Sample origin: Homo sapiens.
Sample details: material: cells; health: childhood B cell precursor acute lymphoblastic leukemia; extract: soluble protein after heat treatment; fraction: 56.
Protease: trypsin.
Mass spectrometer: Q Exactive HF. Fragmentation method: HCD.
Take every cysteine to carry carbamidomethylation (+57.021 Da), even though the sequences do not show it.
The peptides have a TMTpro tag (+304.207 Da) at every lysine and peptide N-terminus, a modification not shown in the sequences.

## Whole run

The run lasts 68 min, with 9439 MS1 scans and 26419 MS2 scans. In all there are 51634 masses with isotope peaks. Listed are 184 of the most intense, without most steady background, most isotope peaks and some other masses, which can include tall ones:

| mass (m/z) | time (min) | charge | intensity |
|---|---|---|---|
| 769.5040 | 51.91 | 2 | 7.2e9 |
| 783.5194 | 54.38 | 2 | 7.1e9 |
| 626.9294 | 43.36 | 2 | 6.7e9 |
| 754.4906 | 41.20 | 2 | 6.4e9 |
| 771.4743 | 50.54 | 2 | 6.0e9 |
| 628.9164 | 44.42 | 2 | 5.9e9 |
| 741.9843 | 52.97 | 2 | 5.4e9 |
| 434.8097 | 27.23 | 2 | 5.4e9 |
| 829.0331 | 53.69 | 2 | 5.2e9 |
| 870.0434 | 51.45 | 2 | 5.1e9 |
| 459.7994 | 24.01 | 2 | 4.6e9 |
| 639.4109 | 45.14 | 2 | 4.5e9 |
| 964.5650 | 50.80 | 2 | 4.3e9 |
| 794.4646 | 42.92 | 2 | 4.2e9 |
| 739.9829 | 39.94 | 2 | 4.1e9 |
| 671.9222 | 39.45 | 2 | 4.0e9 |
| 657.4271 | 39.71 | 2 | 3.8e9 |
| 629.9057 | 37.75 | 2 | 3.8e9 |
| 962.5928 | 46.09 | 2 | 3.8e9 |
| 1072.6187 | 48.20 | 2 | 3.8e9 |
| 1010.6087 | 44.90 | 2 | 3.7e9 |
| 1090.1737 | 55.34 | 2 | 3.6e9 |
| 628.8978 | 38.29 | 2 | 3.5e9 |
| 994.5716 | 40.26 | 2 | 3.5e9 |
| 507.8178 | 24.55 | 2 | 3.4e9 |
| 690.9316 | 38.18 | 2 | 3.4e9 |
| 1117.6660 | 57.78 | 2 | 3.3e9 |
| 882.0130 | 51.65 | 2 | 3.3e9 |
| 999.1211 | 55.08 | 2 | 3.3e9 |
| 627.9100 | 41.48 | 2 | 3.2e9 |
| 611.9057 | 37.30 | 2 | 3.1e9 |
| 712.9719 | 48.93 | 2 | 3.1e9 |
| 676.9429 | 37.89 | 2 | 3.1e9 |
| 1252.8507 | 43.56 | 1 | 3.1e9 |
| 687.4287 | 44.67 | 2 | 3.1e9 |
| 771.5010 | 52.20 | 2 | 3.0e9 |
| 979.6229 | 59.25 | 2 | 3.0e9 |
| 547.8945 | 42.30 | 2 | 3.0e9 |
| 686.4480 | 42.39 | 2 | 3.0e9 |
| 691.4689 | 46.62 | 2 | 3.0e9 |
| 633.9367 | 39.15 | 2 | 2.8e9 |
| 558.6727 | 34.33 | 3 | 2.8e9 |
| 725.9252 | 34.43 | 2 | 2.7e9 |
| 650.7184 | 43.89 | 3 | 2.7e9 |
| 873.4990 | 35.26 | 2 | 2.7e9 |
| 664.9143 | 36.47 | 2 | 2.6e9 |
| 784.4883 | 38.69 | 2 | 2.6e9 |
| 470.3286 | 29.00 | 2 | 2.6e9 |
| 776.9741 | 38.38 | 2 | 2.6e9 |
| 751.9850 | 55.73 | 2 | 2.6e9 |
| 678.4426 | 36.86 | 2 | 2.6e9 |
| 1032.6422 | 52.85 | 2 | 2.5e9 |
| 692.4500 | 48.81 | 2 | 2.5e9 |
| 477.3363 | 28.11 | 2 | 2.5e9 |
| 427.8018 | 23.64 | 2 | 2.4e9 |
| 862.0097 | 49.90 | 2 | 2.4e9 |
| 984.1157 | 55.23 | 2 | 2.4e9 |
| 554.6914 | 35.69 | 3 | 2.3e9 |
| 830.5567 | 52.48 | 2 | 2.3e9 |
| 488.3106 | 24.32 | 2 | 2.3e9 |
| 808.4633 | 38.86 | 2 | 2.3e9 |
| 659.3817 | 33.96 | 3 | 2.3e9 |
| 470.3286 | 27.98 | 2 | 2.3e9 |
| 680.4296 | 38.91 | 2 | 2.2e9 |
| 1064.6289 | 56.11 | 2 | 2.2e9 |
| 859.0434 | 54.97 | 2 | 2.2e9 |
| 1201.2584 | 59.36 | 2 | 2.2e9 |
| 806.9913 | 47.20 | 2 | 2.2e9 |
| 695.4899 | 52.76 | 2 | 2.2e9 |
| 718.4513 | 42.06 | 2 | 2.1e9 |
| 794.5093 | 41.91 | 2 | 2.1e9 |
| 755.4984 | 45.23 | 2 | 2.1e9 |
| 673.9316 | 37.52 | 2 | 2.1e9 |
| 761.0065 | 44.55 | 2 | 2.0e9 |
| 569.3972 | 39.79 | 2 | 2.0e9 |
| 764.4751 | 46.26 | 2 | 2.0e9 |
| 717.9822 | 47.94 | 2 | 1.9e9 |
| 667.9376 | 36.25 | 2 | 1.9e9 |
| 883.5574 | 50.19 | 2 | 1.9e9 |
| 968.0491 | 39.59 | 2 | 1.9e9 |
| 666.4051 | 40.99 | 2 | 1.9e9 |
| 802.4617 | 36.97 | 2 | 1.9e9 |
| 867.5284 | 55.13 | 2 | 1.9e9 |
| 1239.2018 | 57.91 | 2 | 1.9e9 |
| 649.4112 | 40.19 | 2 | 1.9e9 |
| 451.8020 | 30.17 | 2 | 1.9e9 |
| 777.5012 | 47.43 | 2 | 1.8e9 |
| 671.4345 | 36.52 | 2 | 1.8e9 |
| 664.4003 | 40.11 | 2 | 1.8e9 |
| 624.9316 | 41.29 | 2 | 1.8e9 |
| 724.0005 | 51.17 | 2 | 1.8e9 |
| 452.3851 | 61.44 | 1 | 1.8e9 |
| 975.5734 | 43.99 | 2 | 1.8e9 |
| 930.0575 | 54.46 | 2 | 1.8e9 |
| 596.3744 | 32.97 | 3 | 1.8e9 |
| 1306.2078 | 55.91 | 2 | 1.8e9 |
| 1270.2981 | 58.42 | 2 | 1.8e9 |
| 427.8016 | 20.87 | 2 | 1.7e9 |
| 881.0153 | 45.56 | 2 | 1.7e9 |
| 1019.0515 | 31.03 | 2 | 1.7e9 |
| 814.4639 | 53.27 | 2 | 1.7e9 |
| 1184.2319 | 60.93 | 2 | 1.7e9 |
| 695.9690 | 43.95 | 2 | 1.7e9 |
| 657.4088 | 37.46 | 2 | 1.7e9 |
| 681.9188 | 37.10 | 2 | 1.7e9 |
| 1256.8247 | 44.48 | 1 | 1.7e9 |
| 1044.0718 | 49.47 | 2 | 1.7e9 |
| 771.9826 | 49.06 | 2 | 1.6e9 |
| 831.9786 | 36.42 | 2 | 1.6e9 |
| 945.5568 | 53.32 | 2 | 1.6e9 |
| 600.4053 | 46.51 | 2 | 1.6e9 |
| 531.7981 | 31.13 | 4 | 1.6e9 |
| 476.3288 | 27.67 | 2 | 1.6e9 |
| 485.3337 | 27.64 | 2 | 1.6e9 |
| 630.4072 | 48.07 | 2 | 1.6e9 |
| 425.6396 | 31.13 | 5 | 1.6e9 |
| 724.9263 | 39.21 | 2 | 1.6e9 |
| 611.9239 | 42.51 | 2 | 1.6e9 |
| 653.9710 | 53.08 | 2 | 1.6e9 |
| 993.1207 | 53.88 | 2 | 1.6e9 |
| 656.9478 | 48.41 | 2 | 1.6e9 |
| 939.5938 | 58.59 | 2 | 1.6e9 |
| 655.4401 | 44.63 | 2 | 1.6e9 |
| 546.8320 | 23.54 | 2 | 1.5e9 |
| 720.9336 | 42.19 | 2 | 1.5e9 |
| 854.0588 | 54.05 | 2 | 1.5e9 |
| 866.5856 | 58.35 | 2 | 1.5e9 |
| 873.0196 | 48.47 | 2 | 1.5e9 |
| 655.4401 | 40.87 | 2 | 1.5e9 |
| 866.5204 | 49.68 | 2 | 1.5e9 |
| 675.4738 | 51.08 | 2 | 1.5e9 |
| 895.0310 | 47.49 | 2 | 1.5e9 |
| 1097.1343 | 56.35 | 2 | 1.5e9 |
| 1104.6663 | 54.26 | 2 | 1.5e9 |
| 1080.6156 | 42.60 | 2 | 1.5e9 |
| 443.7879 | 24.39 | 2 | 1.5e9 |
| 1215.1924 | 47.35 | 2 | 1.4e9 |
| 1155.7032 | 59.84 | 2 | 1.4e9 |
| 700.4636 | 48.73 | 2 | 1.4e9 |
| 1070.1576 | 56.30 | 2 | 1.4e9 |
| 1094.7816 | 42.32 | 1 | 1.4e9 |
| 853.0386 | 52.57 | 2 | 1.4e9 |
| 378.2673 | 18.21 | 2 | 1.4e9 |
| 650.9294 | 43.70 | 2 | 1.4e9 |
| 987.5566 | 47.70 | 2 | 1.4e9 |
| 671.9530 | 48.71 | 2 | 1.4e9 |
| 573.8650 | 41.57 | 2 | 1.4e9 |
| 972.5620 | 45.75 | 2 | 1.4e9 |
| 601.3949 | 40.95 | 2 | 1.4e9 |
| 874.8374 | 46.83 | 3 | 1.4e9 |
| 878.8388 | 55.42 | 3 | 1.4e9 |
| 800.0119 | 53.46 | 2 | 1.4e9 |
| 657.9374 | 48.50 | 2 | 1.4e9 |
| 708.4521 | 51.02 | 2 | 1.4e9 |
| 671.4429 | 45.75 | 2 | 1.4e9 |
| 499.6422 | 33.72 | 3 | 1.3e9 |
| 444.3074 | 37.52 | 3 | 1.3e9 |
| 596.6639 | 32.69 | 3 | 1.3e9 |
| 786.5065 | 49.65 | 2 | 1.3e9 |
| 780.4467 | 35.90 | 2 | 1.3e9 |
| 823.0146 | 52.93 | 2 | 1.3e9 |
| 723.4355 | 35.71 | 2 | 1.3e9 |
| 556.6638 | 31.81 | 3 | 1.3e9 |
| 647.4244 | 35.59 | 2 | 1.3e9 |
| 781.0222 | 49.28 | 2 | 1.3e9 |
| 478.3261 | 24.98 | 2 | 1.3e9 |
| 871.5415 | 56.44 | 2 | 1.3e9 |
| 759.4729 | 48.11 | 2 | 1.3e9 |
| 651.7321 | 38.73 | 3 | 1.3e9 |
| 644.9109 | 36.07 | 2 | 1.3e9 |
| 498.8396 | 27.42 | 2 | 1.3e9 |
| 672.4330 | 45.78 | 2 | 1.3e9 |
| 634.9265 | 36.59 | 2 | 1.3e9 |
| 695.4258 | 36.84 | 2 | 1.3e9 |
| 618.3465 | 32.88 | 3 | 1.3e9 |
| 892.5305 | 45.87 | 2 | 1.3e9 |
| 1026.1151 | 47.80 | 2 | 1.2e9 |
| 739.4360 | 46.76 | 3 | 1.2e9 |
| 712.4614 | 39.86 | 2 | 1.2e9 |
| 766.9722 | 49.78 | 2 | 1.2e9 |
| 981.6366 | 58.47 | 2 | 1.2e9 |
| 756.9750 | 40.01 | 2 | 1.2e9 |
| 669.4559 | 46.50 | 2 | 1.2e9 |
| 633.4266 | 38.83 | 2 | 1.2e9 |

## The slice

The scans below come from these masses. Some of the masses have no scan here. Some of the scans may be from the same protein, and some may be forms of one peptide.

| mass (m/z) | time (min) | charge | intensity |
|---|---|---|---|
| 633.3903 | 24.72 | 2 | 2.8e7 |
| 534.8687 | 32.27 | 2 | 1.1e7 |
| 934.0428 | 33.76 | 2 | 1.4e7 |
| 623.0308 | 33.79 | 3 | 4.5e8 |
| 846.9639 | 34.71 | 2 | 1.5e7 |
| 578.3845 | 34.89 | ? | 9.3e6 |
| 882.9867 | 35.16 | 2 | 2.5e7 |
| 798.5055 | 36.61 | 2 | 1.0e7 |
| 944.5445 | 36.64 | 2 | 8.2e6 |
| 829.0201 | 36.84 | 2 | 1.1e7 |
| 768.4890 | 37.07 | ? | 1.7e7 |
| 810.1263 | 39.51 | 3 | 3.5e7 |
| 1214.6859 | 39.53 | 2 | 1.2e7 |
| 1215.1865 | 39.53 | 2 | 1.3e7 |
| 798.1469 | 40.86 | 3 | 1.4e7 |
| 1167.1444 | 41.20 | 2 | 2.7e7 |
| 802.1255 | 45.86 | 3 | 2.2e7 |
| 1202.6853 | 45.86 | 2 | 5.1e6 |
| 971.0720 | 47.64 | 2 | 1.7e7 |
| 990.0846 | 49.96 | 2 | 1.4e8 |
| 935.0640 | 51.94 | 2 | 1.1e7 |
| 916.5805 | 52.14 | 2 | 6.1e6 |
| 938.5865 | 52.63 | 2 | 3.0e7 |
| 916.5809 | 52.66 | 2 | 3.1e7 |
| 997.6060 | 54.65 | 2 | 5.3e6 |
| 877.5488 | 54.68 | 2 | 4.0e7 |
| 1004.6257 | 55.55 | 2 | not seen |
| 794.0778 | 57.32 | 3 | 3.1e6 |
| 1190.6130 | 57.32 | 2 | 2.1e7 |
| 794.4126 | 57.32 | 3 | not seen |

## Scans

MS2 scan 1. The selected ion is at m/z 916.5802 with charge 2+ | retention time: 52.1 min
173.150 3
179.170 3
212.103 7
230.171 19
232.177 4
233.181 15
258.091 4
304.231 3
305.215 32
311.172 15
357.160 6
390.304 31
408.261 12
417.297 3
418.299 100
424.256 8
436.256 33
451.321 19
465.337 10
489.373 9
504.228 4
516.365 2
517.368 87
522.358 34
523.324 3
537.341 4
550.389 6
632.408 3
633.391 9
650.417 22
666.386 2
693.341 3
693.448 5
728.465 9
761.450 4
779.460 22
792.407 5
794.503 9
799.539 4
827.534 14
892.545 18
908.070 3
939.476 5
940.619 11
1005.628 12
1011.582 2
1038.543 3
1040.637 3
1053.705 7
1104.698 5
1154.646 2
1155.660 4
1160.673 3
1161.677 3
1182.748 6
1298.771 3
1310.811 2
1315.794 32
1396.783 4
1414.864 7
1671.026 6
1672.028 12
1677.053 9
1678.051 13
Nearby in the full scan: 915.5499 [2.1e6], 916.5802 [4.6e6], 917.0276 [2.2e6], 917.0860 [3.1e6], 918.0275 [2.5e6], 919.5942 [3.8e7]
Peak identities: no assignments
Proposed peptide: not identified

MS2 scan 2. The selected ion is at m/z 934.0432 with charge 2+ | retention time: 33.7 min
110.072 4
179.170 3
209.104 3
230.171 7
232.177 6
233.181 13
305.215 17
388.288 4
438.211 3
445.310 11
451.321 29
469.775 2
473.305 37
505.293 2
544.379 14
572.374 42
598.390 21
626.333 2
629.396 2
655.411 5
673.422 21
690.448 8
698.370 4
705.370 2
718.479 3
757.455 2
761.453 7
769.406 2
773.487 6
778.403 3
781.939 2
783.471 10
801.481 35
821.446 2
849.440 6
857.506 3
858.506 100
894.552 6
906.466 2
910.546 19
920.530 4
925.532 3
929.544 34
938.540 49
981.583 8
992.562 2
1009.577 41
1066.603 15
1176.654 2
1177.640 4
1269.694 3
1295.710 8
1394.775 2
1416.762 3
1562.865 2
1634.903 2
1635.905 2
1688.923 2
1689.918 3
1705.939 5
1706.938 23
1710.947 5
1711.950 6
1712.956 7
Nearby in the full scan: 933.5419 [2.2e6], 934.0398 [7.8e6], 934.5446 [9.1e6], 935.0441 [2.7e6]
Peak identities:
ion	m/z
y1 +K	451.321
y2 +F	598.390
y3 +Y	761.453
y4 +P	858.506
y5 +A	929.544
y6 +H	1066.603
y8 +TQ	1295.710
y9 +V	1394.775
b2 +PA	473.305
b3 +V	572.374
b4 +T	673.422
b5 +Q	801.481
b6 +H	938.540
b6(2+)	469.775
b7 +A	1009.577
b7(2+)	505.293
b9 +PY	1269.694
b10 +F	1416.762
y7-NH3	1177.640
b4-H2O	655.411
b5-H2O	783.471
b6-H2O	920.530
a2	445.310
a3	544.379
a5	773.487
a6	910.546
a7	981.583
parent-NH3(2+)	925.532
internal-HA	209.104
internal-TQHA	438.211
immonium H	110.072
tag ion	305.215
Proposed peptide: PAVTQHAPYFK (high)
Source protein: Thioredoxin-dependent peroxide reductase, mitochondrial (PRDX3, P30048)

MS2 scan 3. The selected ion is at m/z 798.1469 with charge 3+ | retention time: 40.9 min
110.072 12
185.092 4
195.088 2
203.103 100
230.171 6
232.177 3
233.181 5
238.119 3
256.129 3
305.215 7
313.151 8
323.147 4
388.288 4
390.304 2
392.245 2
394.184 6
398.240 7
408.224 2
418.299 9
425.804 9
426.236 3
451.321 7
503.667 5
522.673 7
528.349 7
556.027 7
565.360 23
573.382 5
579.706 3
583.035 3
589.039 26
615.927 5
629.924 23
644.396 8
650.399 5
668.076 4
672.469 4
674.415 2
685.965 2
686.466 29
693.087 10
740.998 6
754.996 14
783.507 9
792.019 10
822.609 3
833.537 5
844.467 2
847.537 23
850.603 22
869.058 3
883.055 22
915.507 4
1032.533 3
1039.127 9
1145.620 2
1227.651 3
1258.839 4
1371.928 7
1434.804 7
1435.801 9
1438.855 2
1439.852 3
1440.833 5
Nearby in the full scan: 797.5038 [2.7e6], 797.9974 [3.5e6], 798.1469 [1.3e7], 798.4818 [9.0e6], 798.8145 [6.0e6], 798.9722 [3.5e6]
Peak identities:
ion	m/z
y2 +PS	203.103
b1 +L	418.299
b2 +K	850.603
b2(2+)	425.804
b5(2+) +PPT	573.382
b6 +L	1258.839
b6(2+)	629.924
b7 +I	1371.928
b7(2+)	686.466
b8(2+) +H	754.996
b9(2+) +G	783.507
b10(2+) +Q	847.537
b11(2+) +A	883.055
b15(2+)	1039.127
y2-H2O	185.092
y5-H2O	426.236
a1	390.304
a2	822.609
internal-HG	195.088
internal-APS-H2O	238.119
internal-APS	256.129
internal-PSAG	313.151
internal-HGQ	323.147
internal-HGQA	394.184
immonium H	110.072
tag ion	305.215
Proposed peptide: LKPPTLIHGQAPSAGLPS (high)
Source protein: Ran-binding protein 3 (RANBP3, Q9H6Z4)

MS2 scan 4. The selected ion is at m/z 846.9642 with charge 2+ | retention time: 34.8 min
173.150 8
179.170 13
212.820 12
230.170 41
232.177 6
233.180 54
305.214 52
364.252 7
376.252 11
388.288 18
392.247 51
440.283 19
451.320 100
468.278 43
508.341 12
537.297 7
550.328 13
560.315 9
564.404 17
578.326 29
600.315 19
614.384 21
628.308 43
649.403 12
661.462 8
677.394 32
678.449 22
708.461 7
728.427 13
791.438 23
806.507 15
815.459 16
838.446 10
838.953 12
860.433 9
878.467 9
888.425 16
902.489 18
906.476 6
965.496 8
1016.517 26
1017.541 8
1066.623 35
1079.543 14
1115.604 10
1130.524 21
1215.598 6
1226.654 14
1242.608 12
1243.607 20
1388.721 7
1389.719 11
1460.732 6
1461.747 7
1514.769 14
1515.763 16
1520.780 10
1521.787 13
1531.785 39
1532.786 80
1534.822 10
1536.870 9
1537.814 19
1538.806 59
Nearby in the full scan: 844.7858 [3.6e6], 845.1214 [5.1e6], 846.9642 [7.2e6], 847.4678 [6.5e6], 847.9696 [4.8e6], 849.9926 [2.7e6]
Peak identities:
ion	m/z
y1 +K	451.320
y2 +Y	614.384
y3 +N	728.427
y4 +S	815.459
y5 +S	902.489
y7 +VN	1115.604
b1 +S	392.247
b2 +W	578.326
b3 +V	677.394
b4 +N	791.438
b5 +S	878.467
b6 +S	965.496
b7 +N	1079.543
b8 +Y	1242.608
b2-H2O	560.315
a1	364.252
a2	550.328
a3	649.403
parent-NH3(2+)	838.446
tag ion	305.214
parent-NH3(2+) 13C	838.953
Proposed peptide: SWVNSSNYK (high)
Source protein: CLIP-associating protein 1 (CLASP1, Q7Z460)

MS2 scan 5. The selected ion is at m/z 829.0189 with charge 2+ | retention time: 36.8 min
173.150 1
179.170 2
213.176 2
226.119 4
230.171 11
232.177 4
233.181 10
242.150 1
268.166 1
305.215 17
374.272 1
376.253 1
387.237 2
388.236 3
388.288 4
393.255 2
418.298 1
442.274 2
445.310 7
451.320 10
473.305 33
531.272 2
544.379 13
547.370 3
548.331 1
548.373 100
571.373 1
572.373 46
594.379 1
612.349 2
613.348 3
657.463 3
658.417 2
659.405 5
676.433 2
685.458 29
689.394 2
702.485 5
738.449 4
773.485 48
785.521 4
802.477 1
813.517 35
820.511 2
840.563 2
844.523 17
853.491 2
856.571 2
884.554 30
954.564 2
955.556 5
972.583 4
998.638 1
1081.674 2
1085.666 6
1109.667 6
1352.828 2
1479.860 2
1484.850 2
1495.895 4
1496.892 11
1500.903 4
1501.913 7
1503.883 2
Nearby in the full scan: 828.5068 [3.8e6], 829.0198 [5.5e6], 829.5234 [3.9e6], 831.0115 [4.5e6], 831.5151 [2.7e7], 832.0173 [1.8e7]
Peak identities:
ion	m/z
y1 +K	451.320
y2 +P	548.373
y3 +Q	676.433
y4 +P	773.485
y5 +A	844.523
y6 +Q	972.583
y7 +L	1085.666
b2 +PA	473.305
b3 +V	572.373
b4 +L	685.458
b5 +Q	813.517
b6 +A	884.554
b8 +PQ	1109.667
y3-H2O	658.417
y3-NH3	659.405
y6-NH3	955.556
a1	374.272
a2	445.310
a3	544.379
a4	657.463
a5	785.521
a8	1081.674
parent-NH3(2+)	820.511
internal-PQ	226.119
internal-LQ	242.150
tag ion	305.215
Proposed peptide: PAVLQAPQPK (high)
Source protein: Ran-binding protein 3 (RANBP3, Q9H6Z4)

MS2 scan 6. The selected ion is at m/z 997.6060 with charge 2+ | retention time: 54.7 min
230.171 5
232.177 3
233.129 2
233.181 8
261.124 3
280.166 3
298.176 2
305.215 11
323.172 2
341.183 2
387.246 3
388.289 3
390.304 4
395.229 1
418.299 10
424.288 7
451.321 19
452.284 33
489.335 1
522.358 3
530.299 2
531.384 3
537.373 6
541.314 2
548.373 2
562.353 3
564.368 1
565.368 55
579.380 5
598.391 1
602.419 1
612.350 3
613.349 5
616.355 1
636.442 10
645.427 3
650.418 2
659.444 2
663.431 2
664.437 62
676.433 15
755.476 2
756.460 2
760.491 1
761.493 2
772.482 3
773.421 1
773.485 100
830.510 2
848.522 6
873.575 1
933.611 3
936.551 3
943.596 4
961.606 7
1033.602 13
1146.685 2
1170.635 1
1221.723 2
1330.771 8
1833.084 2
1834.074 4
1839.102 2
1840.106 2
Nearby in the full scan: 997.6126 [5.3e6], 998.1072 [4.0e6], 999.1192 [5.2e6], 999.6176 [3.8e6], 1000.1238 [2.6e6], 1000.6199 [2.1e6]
Peak identities: no assignments
Proposed peptide: unidentified

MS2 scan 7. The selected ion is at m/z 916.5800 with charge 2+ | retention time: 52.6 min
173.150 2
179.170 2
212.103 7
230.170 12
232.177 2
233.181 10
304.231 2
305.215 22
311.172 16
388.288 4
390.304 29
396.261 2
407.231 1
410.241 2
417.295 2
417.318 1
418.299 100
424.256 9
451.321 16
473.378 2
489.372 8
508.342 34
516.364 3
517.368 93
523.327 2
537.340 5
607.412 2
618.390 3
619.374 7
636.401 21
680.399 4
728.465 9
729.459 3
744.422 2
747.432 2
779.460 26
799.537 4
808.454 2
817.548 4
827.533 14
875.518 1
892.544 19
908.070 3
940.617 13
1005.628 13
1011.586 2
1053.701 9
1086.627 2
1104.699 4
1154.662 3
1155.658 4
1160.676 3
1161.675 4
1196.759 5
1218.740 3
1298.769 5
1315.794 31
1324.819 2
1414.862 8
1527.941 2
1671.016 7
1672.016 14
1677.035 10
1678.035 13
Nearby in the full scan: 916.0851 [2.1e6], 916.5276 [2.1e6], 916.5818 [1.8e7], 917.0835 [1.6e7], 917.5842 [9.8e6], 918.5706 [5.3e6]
Peak identities:
ion	m/z
y1 +K	451.321
y2 +G	508.342
y3 +Q	636.401
y4 +E(me)	779.460
y5 +L	892.544
y6 +L	1005.628
y7 +V	1104.699
y8 +N	1218.740
y9 +P	1315.794
y10 +V	1414.862
b1 +I	418.299
b2 +V	517.368
b4 +PN	728.465
b5 +V	827.533
b6 +L	940.617
b7 +L	1053.701
b8 +E(me)	1196.759
b9 +Q	1324.819
y3-H2O	618.390
y3-NH3	619.374
y5-NH3	875.518
y9-NH3	1298.769
a1	390.304
a2	489.372
a5	799.537
parent-NH3(2+)	908.070
internal-PN	212.103
internal-VPN	311.172
internal-VPNV	410.241
internal-PNVL	424.256
internal-PNVLL	537.340
internal-PNVLLE(me)	680.399
tag ion	305.215
Proposed peptide: IVPNVLLE(me)QGK (fairly high)
Source protein: Citrate synthase, mitochondrial (CS, O75390)

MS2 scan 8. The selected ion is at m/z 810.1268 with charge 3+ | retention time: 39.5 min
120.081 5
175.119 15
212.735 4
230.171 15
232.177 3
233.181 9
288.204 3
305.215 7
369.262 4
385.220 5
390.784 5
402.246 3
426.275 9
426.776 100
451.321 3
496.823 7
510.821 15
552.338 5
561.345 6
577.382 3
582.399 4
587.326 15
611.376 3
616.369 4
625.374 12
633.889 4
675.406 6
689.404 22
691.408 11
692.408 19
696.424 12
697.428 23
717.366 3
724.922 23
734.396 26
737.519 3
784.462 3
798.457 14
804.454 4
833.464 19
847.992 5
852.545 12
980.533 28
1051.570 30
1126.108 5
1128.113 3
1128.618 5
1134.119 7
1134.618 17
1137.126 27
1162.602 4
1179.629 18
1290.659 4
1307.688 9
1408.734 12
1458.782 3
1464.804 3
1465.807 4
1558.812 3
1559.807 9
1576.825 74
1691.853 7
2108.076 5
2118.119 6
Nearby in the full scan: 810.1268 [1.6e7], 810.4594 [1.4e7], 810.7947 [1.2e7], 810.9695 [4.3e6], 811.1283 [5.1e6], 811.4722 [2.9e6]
Peak identities:
ion	m/z
y1 +R	175.119
y2 +L	288.204
y3 +N	402.246
y5 +GQ	587.326
y6 +F	734.396
y7 +V	833.464
y8 +F	980.533
y9 +A	1051.570
y10 +Q	1179.629
y11 +Q	1307.688
y12 +T	1408.734
y14 +PA	1576.825
y15 +D	1691.853
b1 +K	737.519
b1(2+)	369.262
b2 +D	852.545
b2(2+)	426.776
b4(2+) +PA	510.821
b5(2+) +T	561.345
b6(2+) +Q	625.374
b7(2+) +Q	689.404
b8(2+) +A	724.922
b9(2+) +F	798.457
b10(2+) +V	847.992
y3-NH3	385.220
y6-NH3	717.366
y10-NH3	1162.602
y11-NH3	1290.659
y14-H2O	1558.812
y14-NH3	1559.807
b5-H2O(2+)	552.338
b6-H2O(2+)	616.369
parent-NH3(3+)	804.454
immonium F	120.081
tag ion	305.215
Proposed peptide: KDPATQQAFVFGQNLR (high)
Source protein: Ran-binding protein 3 (RANBP3, Q9H6Z4)

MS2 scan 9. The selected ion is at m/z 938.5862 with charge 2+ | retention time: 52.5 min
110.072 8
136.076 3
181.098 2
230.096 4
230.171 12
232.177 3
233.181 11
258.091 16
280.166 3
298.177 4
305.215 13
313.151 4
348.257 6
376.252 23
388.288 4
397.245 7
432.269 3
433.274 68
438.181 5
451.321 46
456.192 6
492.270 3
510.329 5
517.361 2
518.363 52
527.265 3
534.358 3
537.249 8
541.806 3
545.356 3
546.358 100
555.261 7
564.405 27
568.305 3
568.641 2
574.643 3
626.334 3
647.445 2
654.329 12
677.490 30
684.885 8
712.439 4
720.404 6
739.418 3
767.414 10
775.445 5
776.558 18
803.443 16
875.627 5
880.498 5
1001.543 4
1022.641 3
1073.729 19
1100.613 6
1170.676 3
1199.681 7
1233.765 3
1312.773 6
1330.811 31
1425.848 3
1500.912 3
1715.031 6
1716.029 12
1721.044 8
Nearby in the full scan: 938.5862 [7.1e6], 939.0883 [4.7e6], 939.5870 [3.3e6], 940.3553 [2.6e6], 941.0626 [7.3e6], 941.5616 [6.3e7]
Peak identities:
ion	m/z
y1 +K	451.321
y2 +L	564.405
y3 +L	677.490
y4 +V	776.558
y5 +V	875.627
y7 +PT	1073.729
y8 +C	1233.765
y9 +P	1330.811
y11 +GI	1500.912
b1 +A	376.252
b2 +G	433.274
b3 +I	546.358
b5 +PC	803.443
b7 +PT	1001.543
b8 +V	1100.613
b9 +V	1199.681
b10 +L	1312.773
b11 +L	1425.848
a1	348.257
a3	518.363
a5	775.445
internal-PC-CO	230.096
internal-PC	258.091
internal-PTV-H2O	280.166
internal-PTV	298.177
internal-PTVV	397.245
internal-PCPT	456.192
internal-PTVVL	510.329
internal-PCPTV	555.261
internal-PCPTVV	654.329
tag ion	305.215
Proposed peptide: AGIPCPTVVLLK (high)
Source protein: Serine/threonine-protein kinase RIO3 (RIOK3, O14730)

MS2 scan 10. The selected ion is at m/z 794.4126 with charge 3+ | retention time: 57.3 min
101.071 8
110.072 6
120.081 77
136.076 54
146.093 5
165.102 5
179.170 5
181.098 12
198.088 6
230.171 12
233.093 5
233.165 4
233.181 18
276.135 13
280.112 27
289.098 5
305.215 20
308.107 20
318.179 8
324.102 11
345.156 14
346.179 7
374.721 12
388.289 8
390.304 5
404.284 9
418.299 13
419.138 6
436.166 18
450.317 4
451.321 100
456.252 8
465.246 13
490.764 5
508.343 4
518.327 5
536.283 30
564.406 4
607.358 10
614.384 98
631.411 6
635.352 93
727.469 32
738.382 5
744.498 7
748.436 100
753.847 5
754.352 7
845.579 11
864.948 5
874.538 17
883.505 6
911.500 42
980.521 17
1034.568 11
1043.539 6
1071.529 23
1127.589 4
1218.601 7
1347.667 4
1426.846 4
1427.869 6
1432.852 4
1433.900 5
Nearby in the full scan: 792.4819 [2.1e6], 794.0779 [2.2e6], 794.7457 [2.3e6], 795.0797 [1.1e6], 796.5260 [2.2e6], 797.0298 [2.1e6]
Peak identities:
ion	m/z
y1 +K	451.321
y2 +Y	614.384
y3 +L	727.469
y4 +F	874.538
y5 +C	1034.568
b1 +C	465.246
b2 +A	536.283
b3 +V	635.352
b4 +L	748.436
b5 +Y	911.500
b6 +C	1071.529
b7 +F	1218.601
a3	607.358
a5	883.505
a6	1043.539
internal-FQ	276.135
internal-CF-CO	280.112
internal-QC	289.098
internal-CF	308.107
internal-YC	324.102
internal-CFQ	436.166
immonium Q	101.071
immonium F	120.081
immonium Y	136.076
tag ion	305.215
Proposed peptide: CAVLYCFQCFLYK via the M+1 peak (high)
Source protein: General vesicular transport factor p115 (USO1, O60763)

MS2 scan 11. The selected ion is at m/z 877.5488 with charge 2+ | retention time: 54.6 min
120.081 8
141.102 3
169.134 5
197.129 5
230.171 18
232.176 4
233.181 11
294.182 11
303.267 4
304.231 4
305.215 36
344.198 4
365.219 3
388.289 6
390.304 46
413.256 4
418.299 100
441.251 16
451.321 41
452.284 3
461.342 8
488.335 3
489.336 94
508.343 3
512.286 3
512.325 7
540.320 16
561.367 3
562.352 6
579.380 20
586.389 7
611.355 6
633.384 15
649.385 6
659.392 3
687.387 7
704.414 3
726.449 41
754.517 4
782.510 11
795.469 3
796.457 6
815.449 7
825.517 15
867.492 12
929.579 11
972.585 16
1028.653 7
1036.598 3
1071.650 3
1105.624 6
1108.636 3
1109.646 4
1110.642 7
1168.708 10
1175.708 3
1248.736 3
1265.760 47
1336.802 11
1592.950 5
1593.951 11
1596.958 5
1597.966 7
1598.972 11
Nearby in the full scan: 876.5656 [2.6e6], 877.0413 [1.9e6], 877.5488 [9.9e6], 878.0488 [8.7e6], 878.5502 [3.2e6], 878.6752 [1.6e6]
Peak identities:
ion	m/z
y1 +K	451.321
y2 +Q	579.380
y3 +F	726.449
y4 +V	825.517
y5 +F	972.585
y6 +V	1071.650
y7 +P	1168.708
y8 +P	1265.760
y8(2+)	633.384
y9 +A	1336.802
b1 +I	418.299
b2 +A	489.336
b3 +P	586.389
b5 +PV	782.510
b6 +F	929.579
b7 +V	1028.653
b8 +F	1175.708
y2-H2O	561.367
y2-NH3	562.352
y8-NH3	1248.736
a1	390.304
a2	461.342
a5	754.517
internal-PV-CO	169.134
internal-PV	197.129
internal-PPV	294.182
internal-PVF	344.198
internal-APPV	365.219
internal-PPVF	441.251
internal-PPVFV	540.320
internal-PPVFVF	687.387
immonium F	120.081
tag ion	305.215
Proposed peptide: IAPPVFVFQK (high)
Source protein: Ran-binding protein 3 (RANBP3, Q9H6Z4)

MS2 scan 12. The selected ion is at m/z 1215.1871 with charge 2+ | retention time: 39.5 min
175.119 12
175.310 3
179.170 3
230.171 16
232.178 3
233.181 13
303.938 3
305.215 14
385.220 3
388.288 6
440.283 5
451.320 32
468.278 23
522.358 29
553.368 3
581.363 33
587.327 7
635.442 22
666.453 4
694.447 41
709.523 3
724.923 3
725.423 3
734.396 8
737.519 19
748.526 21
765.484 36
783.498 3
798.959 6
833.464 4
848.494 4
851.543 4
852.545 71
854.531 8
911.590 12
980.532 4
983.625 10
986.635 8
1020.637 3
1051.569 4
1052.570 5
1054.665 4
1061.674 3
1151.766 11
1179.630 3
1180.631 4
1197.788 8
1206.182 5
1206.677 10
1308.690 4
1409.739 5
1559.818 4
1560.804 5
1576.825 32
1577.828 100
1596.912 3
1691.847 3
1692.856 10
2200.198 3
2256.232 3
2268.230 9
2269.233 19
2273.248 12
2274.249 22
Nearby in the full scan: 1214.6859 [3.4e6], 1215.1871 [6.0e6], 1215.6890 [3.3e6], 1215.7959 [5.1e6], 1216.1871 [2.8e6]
Against scan 8, this peptide measures about 1.00 Da heavier. Shared peaks include scan 8's b2, y1, y5, y6, y7, y8, y9 and y10. Shifted by that mass, divided by the ion's charge: that scan's b8(2+) to 725.423, b9(2+) to 798.959, b10(2+) to 848.494, y11 to 1308.690, y12 to 1409.739.
Peak identities:
ion	m/z
y1 +R	175.119
y5	587.327
y6 +F	734.396
y7 +V	833.464
y8 +F	980.532
y9 +A	1051.569
y10 +Q	1179.630
y11 +Q(deam)	1308.690
y12 +T	1409.739
y14 +PA	1577.828
y15 +D	1692.856
b1 +K	737.519
b2 +D	852.545
b4 +PA	1020.637
b8(2+)	725.423
b9 +F	1596.912
b9(2+)	798.959
b10(2+) +V	848.494
y3-NH3	385.220
y14-H2O	1559.818
y14-NH3	1560.804
a1	709.523
parent-H2O(2+)	1206.182
parent-NH3(2+)	1206.677
tag ion	305.215
y9 13C	1052.570
y10 13C	1180.631
Proposed peptide: KDPATQ(deam)QAFVFGQNLR (medium) or KDPATQQAFVFGQNLR via the M+1 peak (very low) or KDPATQQ(deam)AFVFGQNLR (very low)
The 1 Da shift has two readings: isotope or deamidation.
Source protein: Ran-binding protein 3 (RANBP3, Q9H6Z4)

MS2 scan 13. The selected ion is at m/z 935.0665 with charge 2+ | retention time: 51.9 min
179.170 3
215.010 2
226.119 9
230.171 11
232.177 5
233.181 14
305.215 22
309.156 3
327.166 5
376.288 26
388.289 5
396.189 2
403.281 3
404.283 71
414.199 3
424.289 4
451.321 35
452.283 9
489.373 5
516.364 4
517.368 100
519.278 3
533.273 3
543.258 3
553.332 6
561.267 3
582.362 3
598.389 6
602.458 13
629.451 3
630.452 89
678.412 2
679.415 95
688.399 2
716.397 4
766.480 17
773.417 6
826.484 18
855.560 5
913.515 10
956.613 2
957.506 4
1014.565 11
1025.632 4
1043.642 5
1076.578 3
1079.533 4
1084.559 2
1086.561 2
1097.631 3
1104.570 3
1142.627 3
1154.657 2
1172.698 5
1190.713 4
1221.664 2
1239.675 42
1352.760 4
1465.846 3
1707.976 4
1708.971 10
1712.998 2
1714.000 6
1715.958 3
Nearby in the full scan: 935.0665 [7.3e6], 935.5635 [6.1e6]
Peak identities:
ion	m/z
y1 +K	451.321
y2 +M	582.362
y3 +P	679.415
y4 +F	826.484
y5 +S	913.515
y6 +T	1014.565
y7 +Q	1142.627
y8 +P	1239.675
y9 +L	1352.760
y10 +L	1465.846
b1 +V	404.283
b2 +L	517.368
b3 +L	630.452
b5 +PQ	855.560
b6 +T	956.613
b7 +S	1043.642
b8 +F	1190.713
y8-H2O	1221.664
b7-H2O	1025.632
b8-H2O	1172.698
a1	376.288
a2	489.373
a3	602.458
internal-PQ	226.119
internal-PQT-H2O	309.156
internal-PQT	327.166
internal-PQTS	414.199
internal-PQTSF	561.267
tag ion	305.215
Proposed peptide: VLLPQTSFPMK (high)
Source protein: Isoleucine--tRNA ligase, mitochondrial (IARS2, Q9NSE4)

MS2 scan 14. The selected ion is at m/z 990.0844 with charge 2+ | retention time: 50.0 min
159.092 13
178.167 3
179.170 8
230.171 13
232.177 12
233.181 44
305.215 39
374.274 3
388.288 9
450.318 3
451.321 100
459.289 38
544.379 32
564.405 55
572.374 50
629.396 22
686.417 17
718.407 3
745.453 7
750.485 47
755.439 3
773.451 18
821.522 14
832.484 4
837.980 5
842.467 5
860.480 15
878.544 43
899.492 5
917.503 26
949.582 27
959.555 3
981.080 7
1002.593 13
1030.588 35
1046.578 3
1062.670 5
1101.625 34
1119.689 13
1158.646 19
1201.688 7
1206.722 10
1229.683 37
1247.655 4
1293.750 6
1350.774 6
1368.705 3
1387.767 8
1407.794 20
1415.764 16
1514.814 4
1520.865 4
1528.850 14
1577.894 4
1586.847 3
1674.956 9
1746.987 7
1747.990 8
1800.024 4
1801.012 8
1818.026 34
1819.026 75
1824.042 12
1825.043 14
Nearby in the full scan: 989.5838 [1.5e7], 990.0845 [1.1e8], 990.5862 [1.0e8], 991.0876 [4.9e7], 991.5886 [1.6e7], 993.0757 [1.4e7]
Peak identities:
ion	m/z
y1 +K	451.321
y2 +L	564.405
y3 +W	750.485
y4 +A	821.522
y5 +G	878.544
y6 +A	949.582
y7 +L	1062.670
y8 +G	1119.689
y9 +S	1206.722
y10 +S	1293.750
y11 +G	1350.774
y12 +G	1407.794
y14 +GL	1577.894
b2 +PG	459.289
b3 +L	572.374
b4 +G	629.396
b5 +G	686.417
b6 +S	773.451
b7 +S	860.480
b8 +G	917.503
b9 +L	1030.588
b10 +A	1101.625
b11 +G	1158.646
b12 +A	1229.683
b13 +W	1415.764
b14 +L	1528.850
b6-H2O	755.439
b7-H2O	842.467
b8-H2O	899.492
a1	374.274
a3	544.379
a6	745.453
a7	832.484
a9	1002.593
a12	1201.688
a13	1387.767
parent-H2O(2+)	981.080
immonium W	159.092
tag ion	305.215
Proposed peptide: PGLGGSSGLAGAWLK (high)
Source protein: Methylated-DNA--protein-cysteine methyltransferase (MGMT, P16455)

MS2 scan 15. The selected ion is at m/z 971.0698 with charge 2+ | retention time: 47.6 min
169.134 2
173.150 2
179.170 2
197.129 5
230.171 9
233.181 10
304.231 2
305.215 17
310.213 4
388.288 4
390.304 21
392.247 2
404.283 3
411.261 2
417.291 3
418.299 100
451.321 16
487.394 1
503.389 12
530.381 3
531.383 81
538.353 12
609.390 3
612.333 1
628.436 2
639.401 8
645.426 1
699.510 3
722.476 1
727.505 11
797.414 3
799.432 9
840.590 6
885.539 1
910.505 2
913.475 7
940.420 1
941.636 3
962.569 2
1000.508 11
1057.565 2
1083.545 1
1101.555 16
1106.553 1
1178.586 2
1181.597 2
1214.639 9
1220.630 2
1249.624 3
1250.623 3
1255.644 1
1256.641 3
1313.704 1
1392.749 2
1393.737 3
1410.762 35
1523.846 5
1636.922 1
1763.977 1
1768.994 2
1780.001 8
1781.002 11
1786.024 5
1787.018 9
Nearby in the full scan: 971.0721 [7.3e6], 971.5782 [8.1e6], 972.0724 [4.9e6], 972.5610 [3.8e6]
Peak identities:
ion	m/z
y1 +K	451.321
y2 +S	538.353
y3 +T	639.401
y4 +C	799.432
y5 +N	913.475
y6 +S	1000.508
y7 +T	1101.555
y8 +I	1214.639
y9 +V	1313.704
y10 +P	1410.762
y11 +I	1523.846
b1 +L	418.299
b2 +I	531.383
b3 +P	628.436
b4 +V	727.505
b5 +I	840.590
b6 +T	941.636
y7-H2O	1083.545
y10-H2O	1392.749
y10-NH3	1393.737
a1	390.304
a2	503.389
a4	699.510
internal-PV-CO	169.134
internal-PV	197.129
internal-IPV	310.213
internal-PVIT	411.261
internal-PVITSN	612.333
tag ion	305.215
Proposed peptide: LIPVITSNCTSK (high)
Source protein: CLIP-associating protein 1 (CLASP1, Q7Z460)

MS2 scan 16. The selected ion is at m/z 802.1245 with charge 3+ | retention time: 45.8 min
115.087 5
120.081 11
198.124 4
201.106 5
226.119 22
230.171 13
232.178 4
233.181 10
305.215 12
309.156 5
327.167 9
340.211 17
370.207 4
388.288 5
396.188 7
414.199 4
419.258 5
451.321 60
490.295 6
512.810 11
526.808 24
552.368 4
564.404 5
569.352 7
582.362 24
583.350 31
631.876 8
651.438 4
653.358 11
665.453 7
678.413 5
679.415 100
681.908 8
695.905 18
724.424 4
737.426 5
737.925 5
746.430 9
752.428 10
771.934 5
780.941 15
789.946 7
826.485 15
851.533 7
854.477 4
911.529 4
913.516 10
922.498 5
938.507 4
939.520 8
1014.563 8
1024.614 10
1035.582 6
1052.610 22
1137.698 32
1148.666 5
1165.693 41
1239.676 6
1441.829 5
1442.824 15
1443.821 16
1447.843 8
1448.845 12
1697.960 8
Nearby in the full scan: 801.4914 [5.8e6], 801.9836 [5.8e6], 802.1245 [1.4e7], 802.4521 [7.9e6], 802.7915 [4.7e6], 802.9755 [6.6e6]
Relative to scan 13, this peptide measures about 535.23 Da heavier. Shared peaks include that scan's y1, y2, y3, y4, y5, y6 and y8. Shifted by that mass: that scan's b1 to 939.520 (b5 here), b2 to 1052.610 (b6 here), b3 to 1165.693 (b7 here).
Peak identities:
ion	m/z
y1 +K	451.321
y2 +M	582.362
y3 +P	679.415
y3(2+)	340.211
y4 +F	826.485
y5 +S	913.516
y6 +T	1014.563
y8 +PQ	1239.676
b3(2+) +YRD	370.207
b5 +TV	939.520
b6 +L	1052.610
b6(2+)	526.808
b7 +L	1165.693
b7(2+)	583.350
b8(2+) +P	631.876
b9(2+) +Q	695.905
b10(2+) +T	746.430
b11(2+) +S	789.946
y10-H2O	1447.843
y10-H2O(2+)	724.424
b5-NH3	922.498
b6-NH3	1035.582
b7-NH3	1148.666
b10-H2O(2+)	737.426
b11-H2O(2+)	780.941
b12-H2O(2+)	854.477
a5	911.529
a6	1024.614
a7	1137.698
internal-PQ-CO	198.124
internal-PQ	226.119
internal-PQT-H2O	309.156
internal-PQT	327.167
internal-PQTS	414.199
immonium F	120.081
tag ion	305.215
b10-H2O(2+) 13C	737.925
y10-H2O 13C	1448.845
Proposed peptide: YRDTVLLPQTSFPMK (high)
Source protein: Isoleucine--tRNA ligase, mitochondrial (IARS2, Q9NSE4)
Probably mixed in: NAYVWTLK (2+, m/z 801.98): b2 490.295, y2 564.404, b3 653.358, y3 665.453, b4 752.428, y4 851.533, b5 938.507

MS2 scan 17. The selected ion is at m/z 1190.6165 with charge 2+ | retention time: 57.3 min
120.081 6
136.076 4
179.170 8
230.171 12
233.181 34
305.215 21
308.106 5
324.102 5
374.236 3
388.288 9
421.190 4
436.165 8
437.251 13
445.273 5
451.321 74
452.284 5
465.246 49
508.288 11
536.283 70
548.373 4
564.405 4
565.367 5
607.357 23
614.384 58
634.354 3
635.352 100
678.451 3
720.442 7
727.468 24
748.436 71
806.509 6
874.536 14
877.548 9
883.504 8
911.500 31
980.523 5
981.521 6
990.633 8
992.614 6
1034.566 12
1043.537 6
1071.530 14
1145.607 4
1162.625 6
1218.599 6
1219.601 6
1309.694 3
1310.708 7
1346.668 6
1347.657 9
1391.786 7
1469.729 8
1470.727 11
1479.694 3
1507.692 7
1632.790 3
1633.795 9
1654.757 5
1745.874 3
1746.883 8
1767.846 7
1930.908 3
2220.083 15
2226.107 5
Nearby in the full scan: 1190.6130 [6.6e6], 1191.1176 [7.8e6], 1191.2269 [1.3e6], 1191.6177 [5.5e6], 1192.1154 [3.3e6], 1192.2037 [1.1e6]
Peak identities:
ion	m/z
y1 +K	451.321
y2 +Y	614.384
y3 +L	727.468
y4 +F	874.536
y5 +C	1034.566
y6 +Q	1162.625
y7 +F	1309.694
y8 +C	1469.729
y9 +Y	1632.790
y10 +L	1745.874
b1 +C	465.246
b2 +A	536.283
b3 +V	635.352
b4 +L	748.436
b5 +Y	911.500
b6 +C	1071.530
b7 +F	1218.599
b8 +Q	1346.668
y6-NH3	1145.607
a1	437.251
a2	508.288
a3	607.357
a4	720.442
a5	883.504
a6	1043.537
internal-CF	308.106
internal-YC	324.102
internal-CFL	421.190
internal-CFQ	436.165
immonium F	120.081
immonium Y	136.076
tag ion	305.215
b7 13C	1219.601
y8 13C	1470.727
Proposed peptide: CAVLYCFQCFLYK (high)
Source protein: General vesicular transport factor p115 (USO1, O60763)

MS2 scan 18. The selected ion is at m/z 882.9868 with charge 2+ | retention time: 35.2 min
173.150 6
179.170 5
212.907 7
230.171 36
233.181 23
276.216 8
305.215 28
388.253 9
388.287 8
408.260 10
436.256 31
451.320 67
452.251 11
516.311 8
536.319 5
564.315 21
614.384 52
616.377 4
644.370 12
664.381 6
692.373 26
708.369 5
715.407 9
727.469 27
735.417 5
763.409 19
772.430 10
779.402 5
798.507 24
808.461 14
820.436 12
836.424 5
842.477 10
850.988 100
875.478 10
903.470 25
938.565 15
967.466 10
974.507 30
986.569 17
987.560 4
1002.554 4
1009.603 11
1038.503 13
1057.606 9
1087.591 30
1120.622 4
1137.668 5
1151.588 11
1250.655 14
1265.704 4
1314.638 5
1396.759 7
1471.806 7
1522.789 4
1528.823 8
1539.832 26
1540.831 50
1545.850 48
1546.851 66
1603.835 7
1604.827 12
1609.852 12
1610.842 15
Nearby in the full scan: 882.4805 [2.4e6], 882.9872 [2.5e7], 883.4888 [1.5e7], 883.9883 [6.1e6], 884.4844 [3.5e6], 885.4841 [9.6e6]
Peak identities:
ion	m/z
y1 +K	451.320
y2 +Y	614.384
y3 +L	727.469
y4 +A	798.507
y6 +GM(ox)	1002.554
b1 +M	436.256
b2 +Q	564.315
b3 +Q	692.373
b4 +A	763.409
b5 +G	820.436
b6 +M(ox)	967.466
b7 +A	1038.503
b8 +L	1151.588
y6-CH4SO	938.565
y7-CH4SO	1009.603
y8-CH4SO	1137.668
b6-CH4SO	903.470
b7-CH4SO	974.507
b8-CH4SO	1087.591
b9-CH4SO	1250.655
a1	408.260
a2	536.319
a3	664.381
a4	735.417
parent-CH4SO(2+)	850.988
tag ion	305.215
Proposed peptide: MQQAGM(ox)ALYK (fairly high) or M(ox)QQAGMALYK (very low)
The site of the modification is ambiguous.
Source protein: N-alpha-acetyltransferase 25, NatB auxiliary subunit (NAA25, Q14CX7)

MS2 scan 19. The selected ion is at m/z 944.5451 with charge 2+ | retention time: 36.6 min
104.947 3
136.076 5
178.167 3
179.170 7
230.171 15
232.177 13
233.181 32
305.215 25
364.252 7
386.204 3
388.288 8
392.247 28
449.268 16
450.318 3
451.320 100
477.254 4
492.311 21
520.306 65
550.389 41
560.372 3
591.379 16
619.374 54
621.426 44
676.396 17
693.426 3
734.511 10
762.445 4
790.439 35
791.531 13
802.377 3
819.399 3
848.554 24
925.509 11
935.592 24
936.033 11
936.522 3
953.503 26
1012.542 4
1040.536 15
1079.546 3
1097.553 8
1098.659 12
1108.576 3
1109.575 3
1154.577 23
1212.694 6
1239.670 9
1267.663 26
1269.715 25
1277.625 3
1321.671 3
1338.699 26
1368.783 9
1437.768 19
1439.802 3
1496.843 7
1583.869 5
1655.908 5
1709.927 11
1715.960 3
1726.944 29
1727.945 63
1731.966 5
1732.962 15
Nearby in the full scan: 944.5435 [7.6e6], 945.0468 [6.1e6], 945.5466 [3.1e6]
Peak identities:
ion	m/z
y1 +K	451.320
y2 +V	550.389
y3 +A	621.426
y4 +L	734.511
y5 +G	791.531
y6 +G	848.554
y7 +S	935.592
y8 +Y	1098.659
y9 +N	1212.694
y10 +G	1269.715
y11 +V	1368.783
y13 +GA	1496.843
b1 +S	392.247
b2 +G	449.268
b3 +A	520.306
b4 +V	619.374
b5 +G	676.396
b6 +N	790.439
b7 +Y	953.503
b8 +S	1040.536
b9 +G	1097.553
b10 +G	1154.577
b11 +L	1267.663
b12 +A	1338.699
b13 +V	1437.768
b9-H2O	1079.546
b12-NH3	1321.671
a1	364.252
a3	492.311
a4	591.379
a6	762.445
a7	925.509
a8	1012.542
a11	1239.670
parent-NH3(2+)	936.033
immonium Y	136.076
tag ion	305.215
Proposed peptide: SGAVGNYSGGLAVK (high)
Source protein: Methylated-DNA--protein-cysteine methyltransferase (MGMT, P16455)

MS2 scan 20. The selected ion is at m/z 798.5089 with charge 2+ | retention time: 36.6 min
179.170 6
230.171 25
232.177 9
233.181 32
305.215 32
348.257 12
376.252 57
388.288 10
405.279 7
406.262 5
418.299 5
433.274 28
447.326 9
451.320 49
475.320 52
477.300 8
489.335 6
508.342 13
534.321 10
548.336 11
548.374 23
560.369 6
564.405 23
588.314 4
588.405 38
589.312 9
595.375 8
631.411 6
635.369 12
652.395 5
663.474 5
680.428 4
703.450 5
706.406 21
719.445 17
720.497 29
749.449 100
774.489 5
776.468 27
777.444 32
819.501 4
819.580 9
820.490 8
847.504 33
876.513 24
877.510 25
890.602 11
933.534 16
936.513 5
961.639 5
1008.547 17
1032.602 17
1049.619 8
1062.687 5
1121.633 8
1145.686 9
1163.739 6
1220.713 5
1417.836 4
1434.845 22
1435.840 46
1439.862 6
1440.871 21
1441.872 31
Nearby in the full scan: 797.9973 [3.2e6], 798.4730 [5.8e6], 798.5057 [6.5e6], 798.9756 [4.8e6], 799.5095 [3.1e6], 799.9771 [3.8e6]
Peak identities:
ion	m/z
y1 +K	451.320
y2 +L	564.405
y3 +V	663.474
y4 +G	720.497
y6 +AV	890.602
y7 +A	961.639
y8 +T	1062.687
y9 +T	1163.739
b1 +Q	433.274
b2 +T	534.321
b3 +T	635.369
b4 +A	706.406
b5 +A	777.444
b6 +V	876.513
b7 +G	933.534
b8 +V	1032.602
b9 +L	1145.686
a1	405.279
a5	749.449
tag ion	305.215
b6 13C	877.510
Proposed peptide: QTTAAVGVLK (fairly high)
Source protein: Lysine-specific demethylase RSBN1L (RSBN1L, Q6PCB5)

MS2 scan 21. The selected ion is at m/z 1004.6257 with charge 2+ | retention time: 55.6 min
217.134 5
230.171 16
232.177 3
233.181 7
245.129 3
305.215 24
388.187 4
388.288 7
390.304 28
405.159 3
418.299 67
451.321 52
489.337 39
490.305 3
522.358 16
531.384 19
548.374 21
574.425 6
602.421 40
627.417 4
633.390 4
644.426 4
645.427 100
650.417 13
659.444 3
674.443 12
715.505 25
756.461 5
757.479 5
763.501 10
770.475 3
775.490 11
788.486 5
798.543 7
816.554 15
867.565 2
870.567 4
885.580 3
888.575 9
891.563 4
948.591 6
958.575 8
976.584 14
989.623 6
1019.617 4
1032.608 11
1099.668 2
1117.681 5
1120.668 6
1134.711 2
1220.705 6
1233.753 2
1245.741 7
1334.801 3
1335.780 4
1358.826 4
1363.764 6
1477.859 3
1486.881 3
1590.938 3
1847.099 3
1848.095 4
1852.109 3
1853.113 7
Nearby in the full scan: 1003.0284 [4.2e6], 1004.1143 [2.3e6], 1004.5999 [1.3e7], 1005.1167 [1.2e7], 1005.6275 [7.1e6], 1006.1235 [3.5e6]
Peak identities:
ion	m/z
y1 +K	451.321
y2 +A	522.358
y3 +Q	650.417
y4 +L	763.501
y5 +Q	891.563
y6 +Q	1019.617
y7 +T	1120.668
y8 +L	1233.753
y9 +T	1334.801
y10 +E(me)	1477.859
y11 +I	1590.938
b1 +I	418.299
b2 +I	531.384
b3 +E(me)	674.443
b4 +T	775.490
b5 +L	888.575
b6 +T	989.623
b7 +Q	1117.681
b8 +Q	1245.741
b9 +L	1358.826
b10 +Q	1486.881
y3-NH3	633.390
b4-H2O	757.479
b5-H2O	870.567
b7-H2O	1099.668
a1	390.304
tag ion	305.215
Proposed peptide: IIE(me)TLTQQLQAK (fairly high)
Source protein: Prefoldin subunit 2 (PFDN2, Q9UHV9)

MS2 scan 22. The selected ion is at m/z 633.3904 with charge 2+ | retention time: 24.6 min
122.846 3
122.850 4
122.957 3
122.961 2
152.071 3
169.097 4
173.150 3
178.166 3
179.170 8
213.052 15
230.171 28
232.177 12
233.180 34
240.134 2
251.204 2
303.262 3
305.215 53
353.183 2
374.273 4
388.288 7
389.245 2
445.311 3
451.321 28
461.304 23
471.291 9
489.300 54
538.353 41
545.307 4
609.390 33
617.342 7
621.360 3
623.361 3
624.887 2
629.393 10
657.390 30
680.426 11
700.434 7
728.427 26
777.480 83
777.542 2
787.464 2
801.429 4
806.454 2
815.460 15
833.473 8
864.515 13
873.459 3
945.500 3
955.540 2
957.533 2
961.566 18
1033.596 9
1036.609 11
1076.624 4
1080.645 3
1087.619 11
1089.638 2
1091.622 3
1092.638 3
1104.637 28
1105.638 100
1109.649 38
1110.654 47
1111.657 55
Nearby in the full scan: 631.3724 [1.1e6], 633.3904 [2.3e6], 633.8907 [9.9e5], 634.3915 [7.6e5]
Peak identities:
ion	m/z
y1 +K	451.321
y2 +S	538.353
y3 +A	609.390
y4 +A	680.426
y5 +P	777.480
y5(2+)	389.245
y6 +S	864.515
b2 +PS	489.300
b4 +PA	657.390
b5 +A	728.427
b6 +S	815.460
b2-H2O	471.291
a1	374.273
a2	461.304
a4	629.393
a5	700.434
a6	787.464
internal-PAA	240.134
tag ion	305.215
Proposed peptide: PSPAASK (high)
Source protein: Thioredoxin-dependent peroxide reductase, mitochondrial (PRDX3, P30048)

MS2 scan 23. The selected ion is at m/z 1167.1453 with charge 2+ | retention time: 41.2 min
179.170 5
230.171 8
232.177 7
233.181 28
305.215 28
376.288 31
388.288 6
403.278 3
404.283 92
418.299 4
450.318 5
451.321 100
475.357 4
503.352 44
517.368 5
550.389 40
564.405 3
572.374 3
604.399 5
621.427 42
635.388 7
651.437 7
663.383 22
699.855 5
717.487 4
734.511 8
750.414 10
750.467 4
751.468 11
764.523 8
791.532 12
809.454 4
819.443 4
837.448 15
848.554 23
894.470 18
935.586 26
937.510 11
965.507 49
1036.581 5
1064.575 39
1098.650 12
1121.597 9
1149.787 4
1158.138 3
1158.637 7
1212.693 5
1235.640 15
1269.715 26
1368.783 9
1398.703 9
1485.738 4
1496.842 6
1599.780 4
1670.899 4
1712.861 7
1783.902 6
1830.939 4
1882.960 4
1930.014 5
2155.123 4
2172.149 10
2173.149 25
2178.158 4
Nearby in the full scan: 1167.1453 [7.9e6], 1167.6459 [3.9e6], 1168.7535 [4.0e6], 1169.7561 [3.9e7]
Relative to scan 19, the neutral mass is about 445.20 Da heavier. Shared peaks include that scan's y5, y6, y7, y8, y9, y10, y11 and y13. Shifted by that mass: scan 19's b1 to 837.448 (b5 here), b2 to 894.470 (b6 here), b3 to 965.507 (b7 here), b4 to 1064.575 (b8 here), b5 to 1121.597 (b9 here).
Peak identities:
ion	m/z
y1 +K	451.321
y2 +V	550.389
y3 +A	621.427
y4 +L	734.511
y5 +G	791.532
y6 +G	848.554
y7 +S	935.586
y8 +Y	1098.650
y9 +N	1212.693
y10 +G	1269.715
y11 +V	1368.783
y13 +GA	1496.842
y15 +SS	1670.899
y16 +C	1830.939
y17 +V	1930.014
b1 +V	404.283
b2 +V	503.352
b3 +C	663.383
b4 +S	750.414
b5 +S	837.448
b6 +G	894.470
b7 +A	965.507
b8 +V	1064.575
b9 +G	1121.597
b10 +N	1235.640
b11 +Y	1398.703
b12 +S	1485.738
b14 +GG	1599.780
b15 +L	1712.861
b16 +A	1783.902
b17 +V	1882.960
y3-NH3	604.399
y4-NH3	717.487
b5-H2O	819.443
a1	376.288
a2	475.357
a3	635.388
a5	809.454
a7	937.510
a8	1036.581
parent-H2O(2+)	1158.138
parent-NH3(2+)	1158.637
tag ion	305.215
Proposed peptide: VVCSSGAVGNYSGGLAVK (high)
Source protein: Methylated-DNA--protein-cysteine methyltransferase (MGMT, P16455)

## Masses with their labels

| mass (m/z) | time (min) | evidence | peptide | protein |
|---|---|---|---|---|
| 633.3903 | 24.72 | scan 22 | PSPAASK | PRDX3 |
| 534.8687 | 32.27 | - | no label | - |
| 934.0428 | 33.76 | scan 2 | PAVTQHAPYFK | PRDX3 |
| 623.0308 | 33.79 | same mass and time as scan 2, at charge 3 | PAVTQHAPYFK | PRDX3 |
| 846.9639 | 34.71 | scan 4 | SWVNSSNYK | CLASP1 |
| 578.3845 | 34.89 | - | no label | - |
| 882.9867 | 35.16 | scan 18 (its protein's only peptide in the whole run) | MQQAGM(ox)ALYK (site uncertain) | NAA25 (rests on one peptide) |
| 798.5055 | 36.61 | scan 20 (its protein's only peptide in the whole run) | QTTAAVGVLK | RSBN1L (rests on one peptide) |
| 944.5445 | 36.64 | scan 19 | SGAVGNYSGGLAVK | MGMT |
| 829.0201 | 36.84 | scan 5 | PAVLQAPQPK | RANBP3 |
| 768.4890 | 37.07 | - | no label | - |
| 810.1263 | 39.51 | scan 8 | KDPATQQAFVFGQNLR | RANBP3 |
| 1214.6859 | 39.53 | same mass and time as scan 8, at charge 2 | KDPATQQAFVFGQNLR | RANBP3 |
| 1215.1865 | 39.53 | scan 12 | KDPATQ(deam)QAFVFGQNLR (uncertain) | RANBP3 |
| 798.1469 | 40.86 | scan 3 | LKPPTLIHGQAPSAGLPS | RANBP3 |
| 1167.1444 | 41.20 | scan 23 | VVCSSGAVGNYSGGLAVK | MGMT |
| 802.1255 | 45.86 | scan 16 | YRDTVLLPQTSFPMK | IARS2 |
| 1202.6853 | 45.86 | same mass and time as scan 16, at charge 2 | YRDTVLLPQTSFPMK | IARS2 |
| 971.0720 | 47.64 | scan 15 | LIPVITSNCTSK | CLASP1 |
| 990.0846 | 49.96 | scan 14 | PGLGGSSGLAGAWLK | MGMT |
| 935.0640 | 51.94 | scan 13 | VLLPQTSFPMK | IARS2 |
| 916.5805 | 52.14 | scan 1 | no label | - |
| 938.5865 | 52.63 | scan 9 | AGIPCPTVVLLK | RIOK3 |
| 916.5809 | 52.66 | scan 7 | IVPNVLLE(me)QGK | CS |
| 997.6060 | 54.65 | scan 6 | no label | - |
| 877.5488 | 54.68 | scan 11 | IAPPVFVFQK | RANBP3 |
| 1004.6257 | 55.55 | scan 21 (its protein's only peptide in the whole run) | IIE(me)TLTQQLQAK | PFDN2 (rests on one peptide) |
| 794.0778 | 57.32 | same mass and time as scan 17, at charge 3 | CAVLYCFQCFLYK | USO1 |
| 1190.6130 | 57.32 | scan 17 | CAVLYCFQCFLYK | USO1 |
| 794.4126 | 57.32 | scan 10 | CAVLYCFQCFLYK via the M+1 peak | USO1 |

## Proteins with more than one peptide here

- Scans 2 and 22: 2 peptides of Thioredoxin-dependent peroxide reductase, mitochondrial (PRDX3, P30048). These scans cover residues 63-73 and 242-248 of its 256 residues.
- Scans 3, 5, 8, 11 and 12: 4 peptides of Ran-binding protein 3 (RANBP3, Q9H6Z4). These scans cover residues 12-21, 144-161, 174-183 and 252-267 of its 567 residues.
- Scans 4 and 15: 2 peptides of CLIP-associating protein 1 (CLASP1, Q7Z460). These scans cover residues 57-65 and 445-456 of its 1538 residues.
- Scans 13 and 16: 2 peptides of Isoleucine--tRNA ligase, mitochondrial (IARS2, Q9NSE4). These scans cover residues 60-74 of its 1012 residues.
- Scans 14, 19 and 23: 3 peptides of Methylated-DNA--protein-cysteine methyltransferase (MGMT, P16455). These scans cover residues 148-165 and 179-193 of its 207 residues.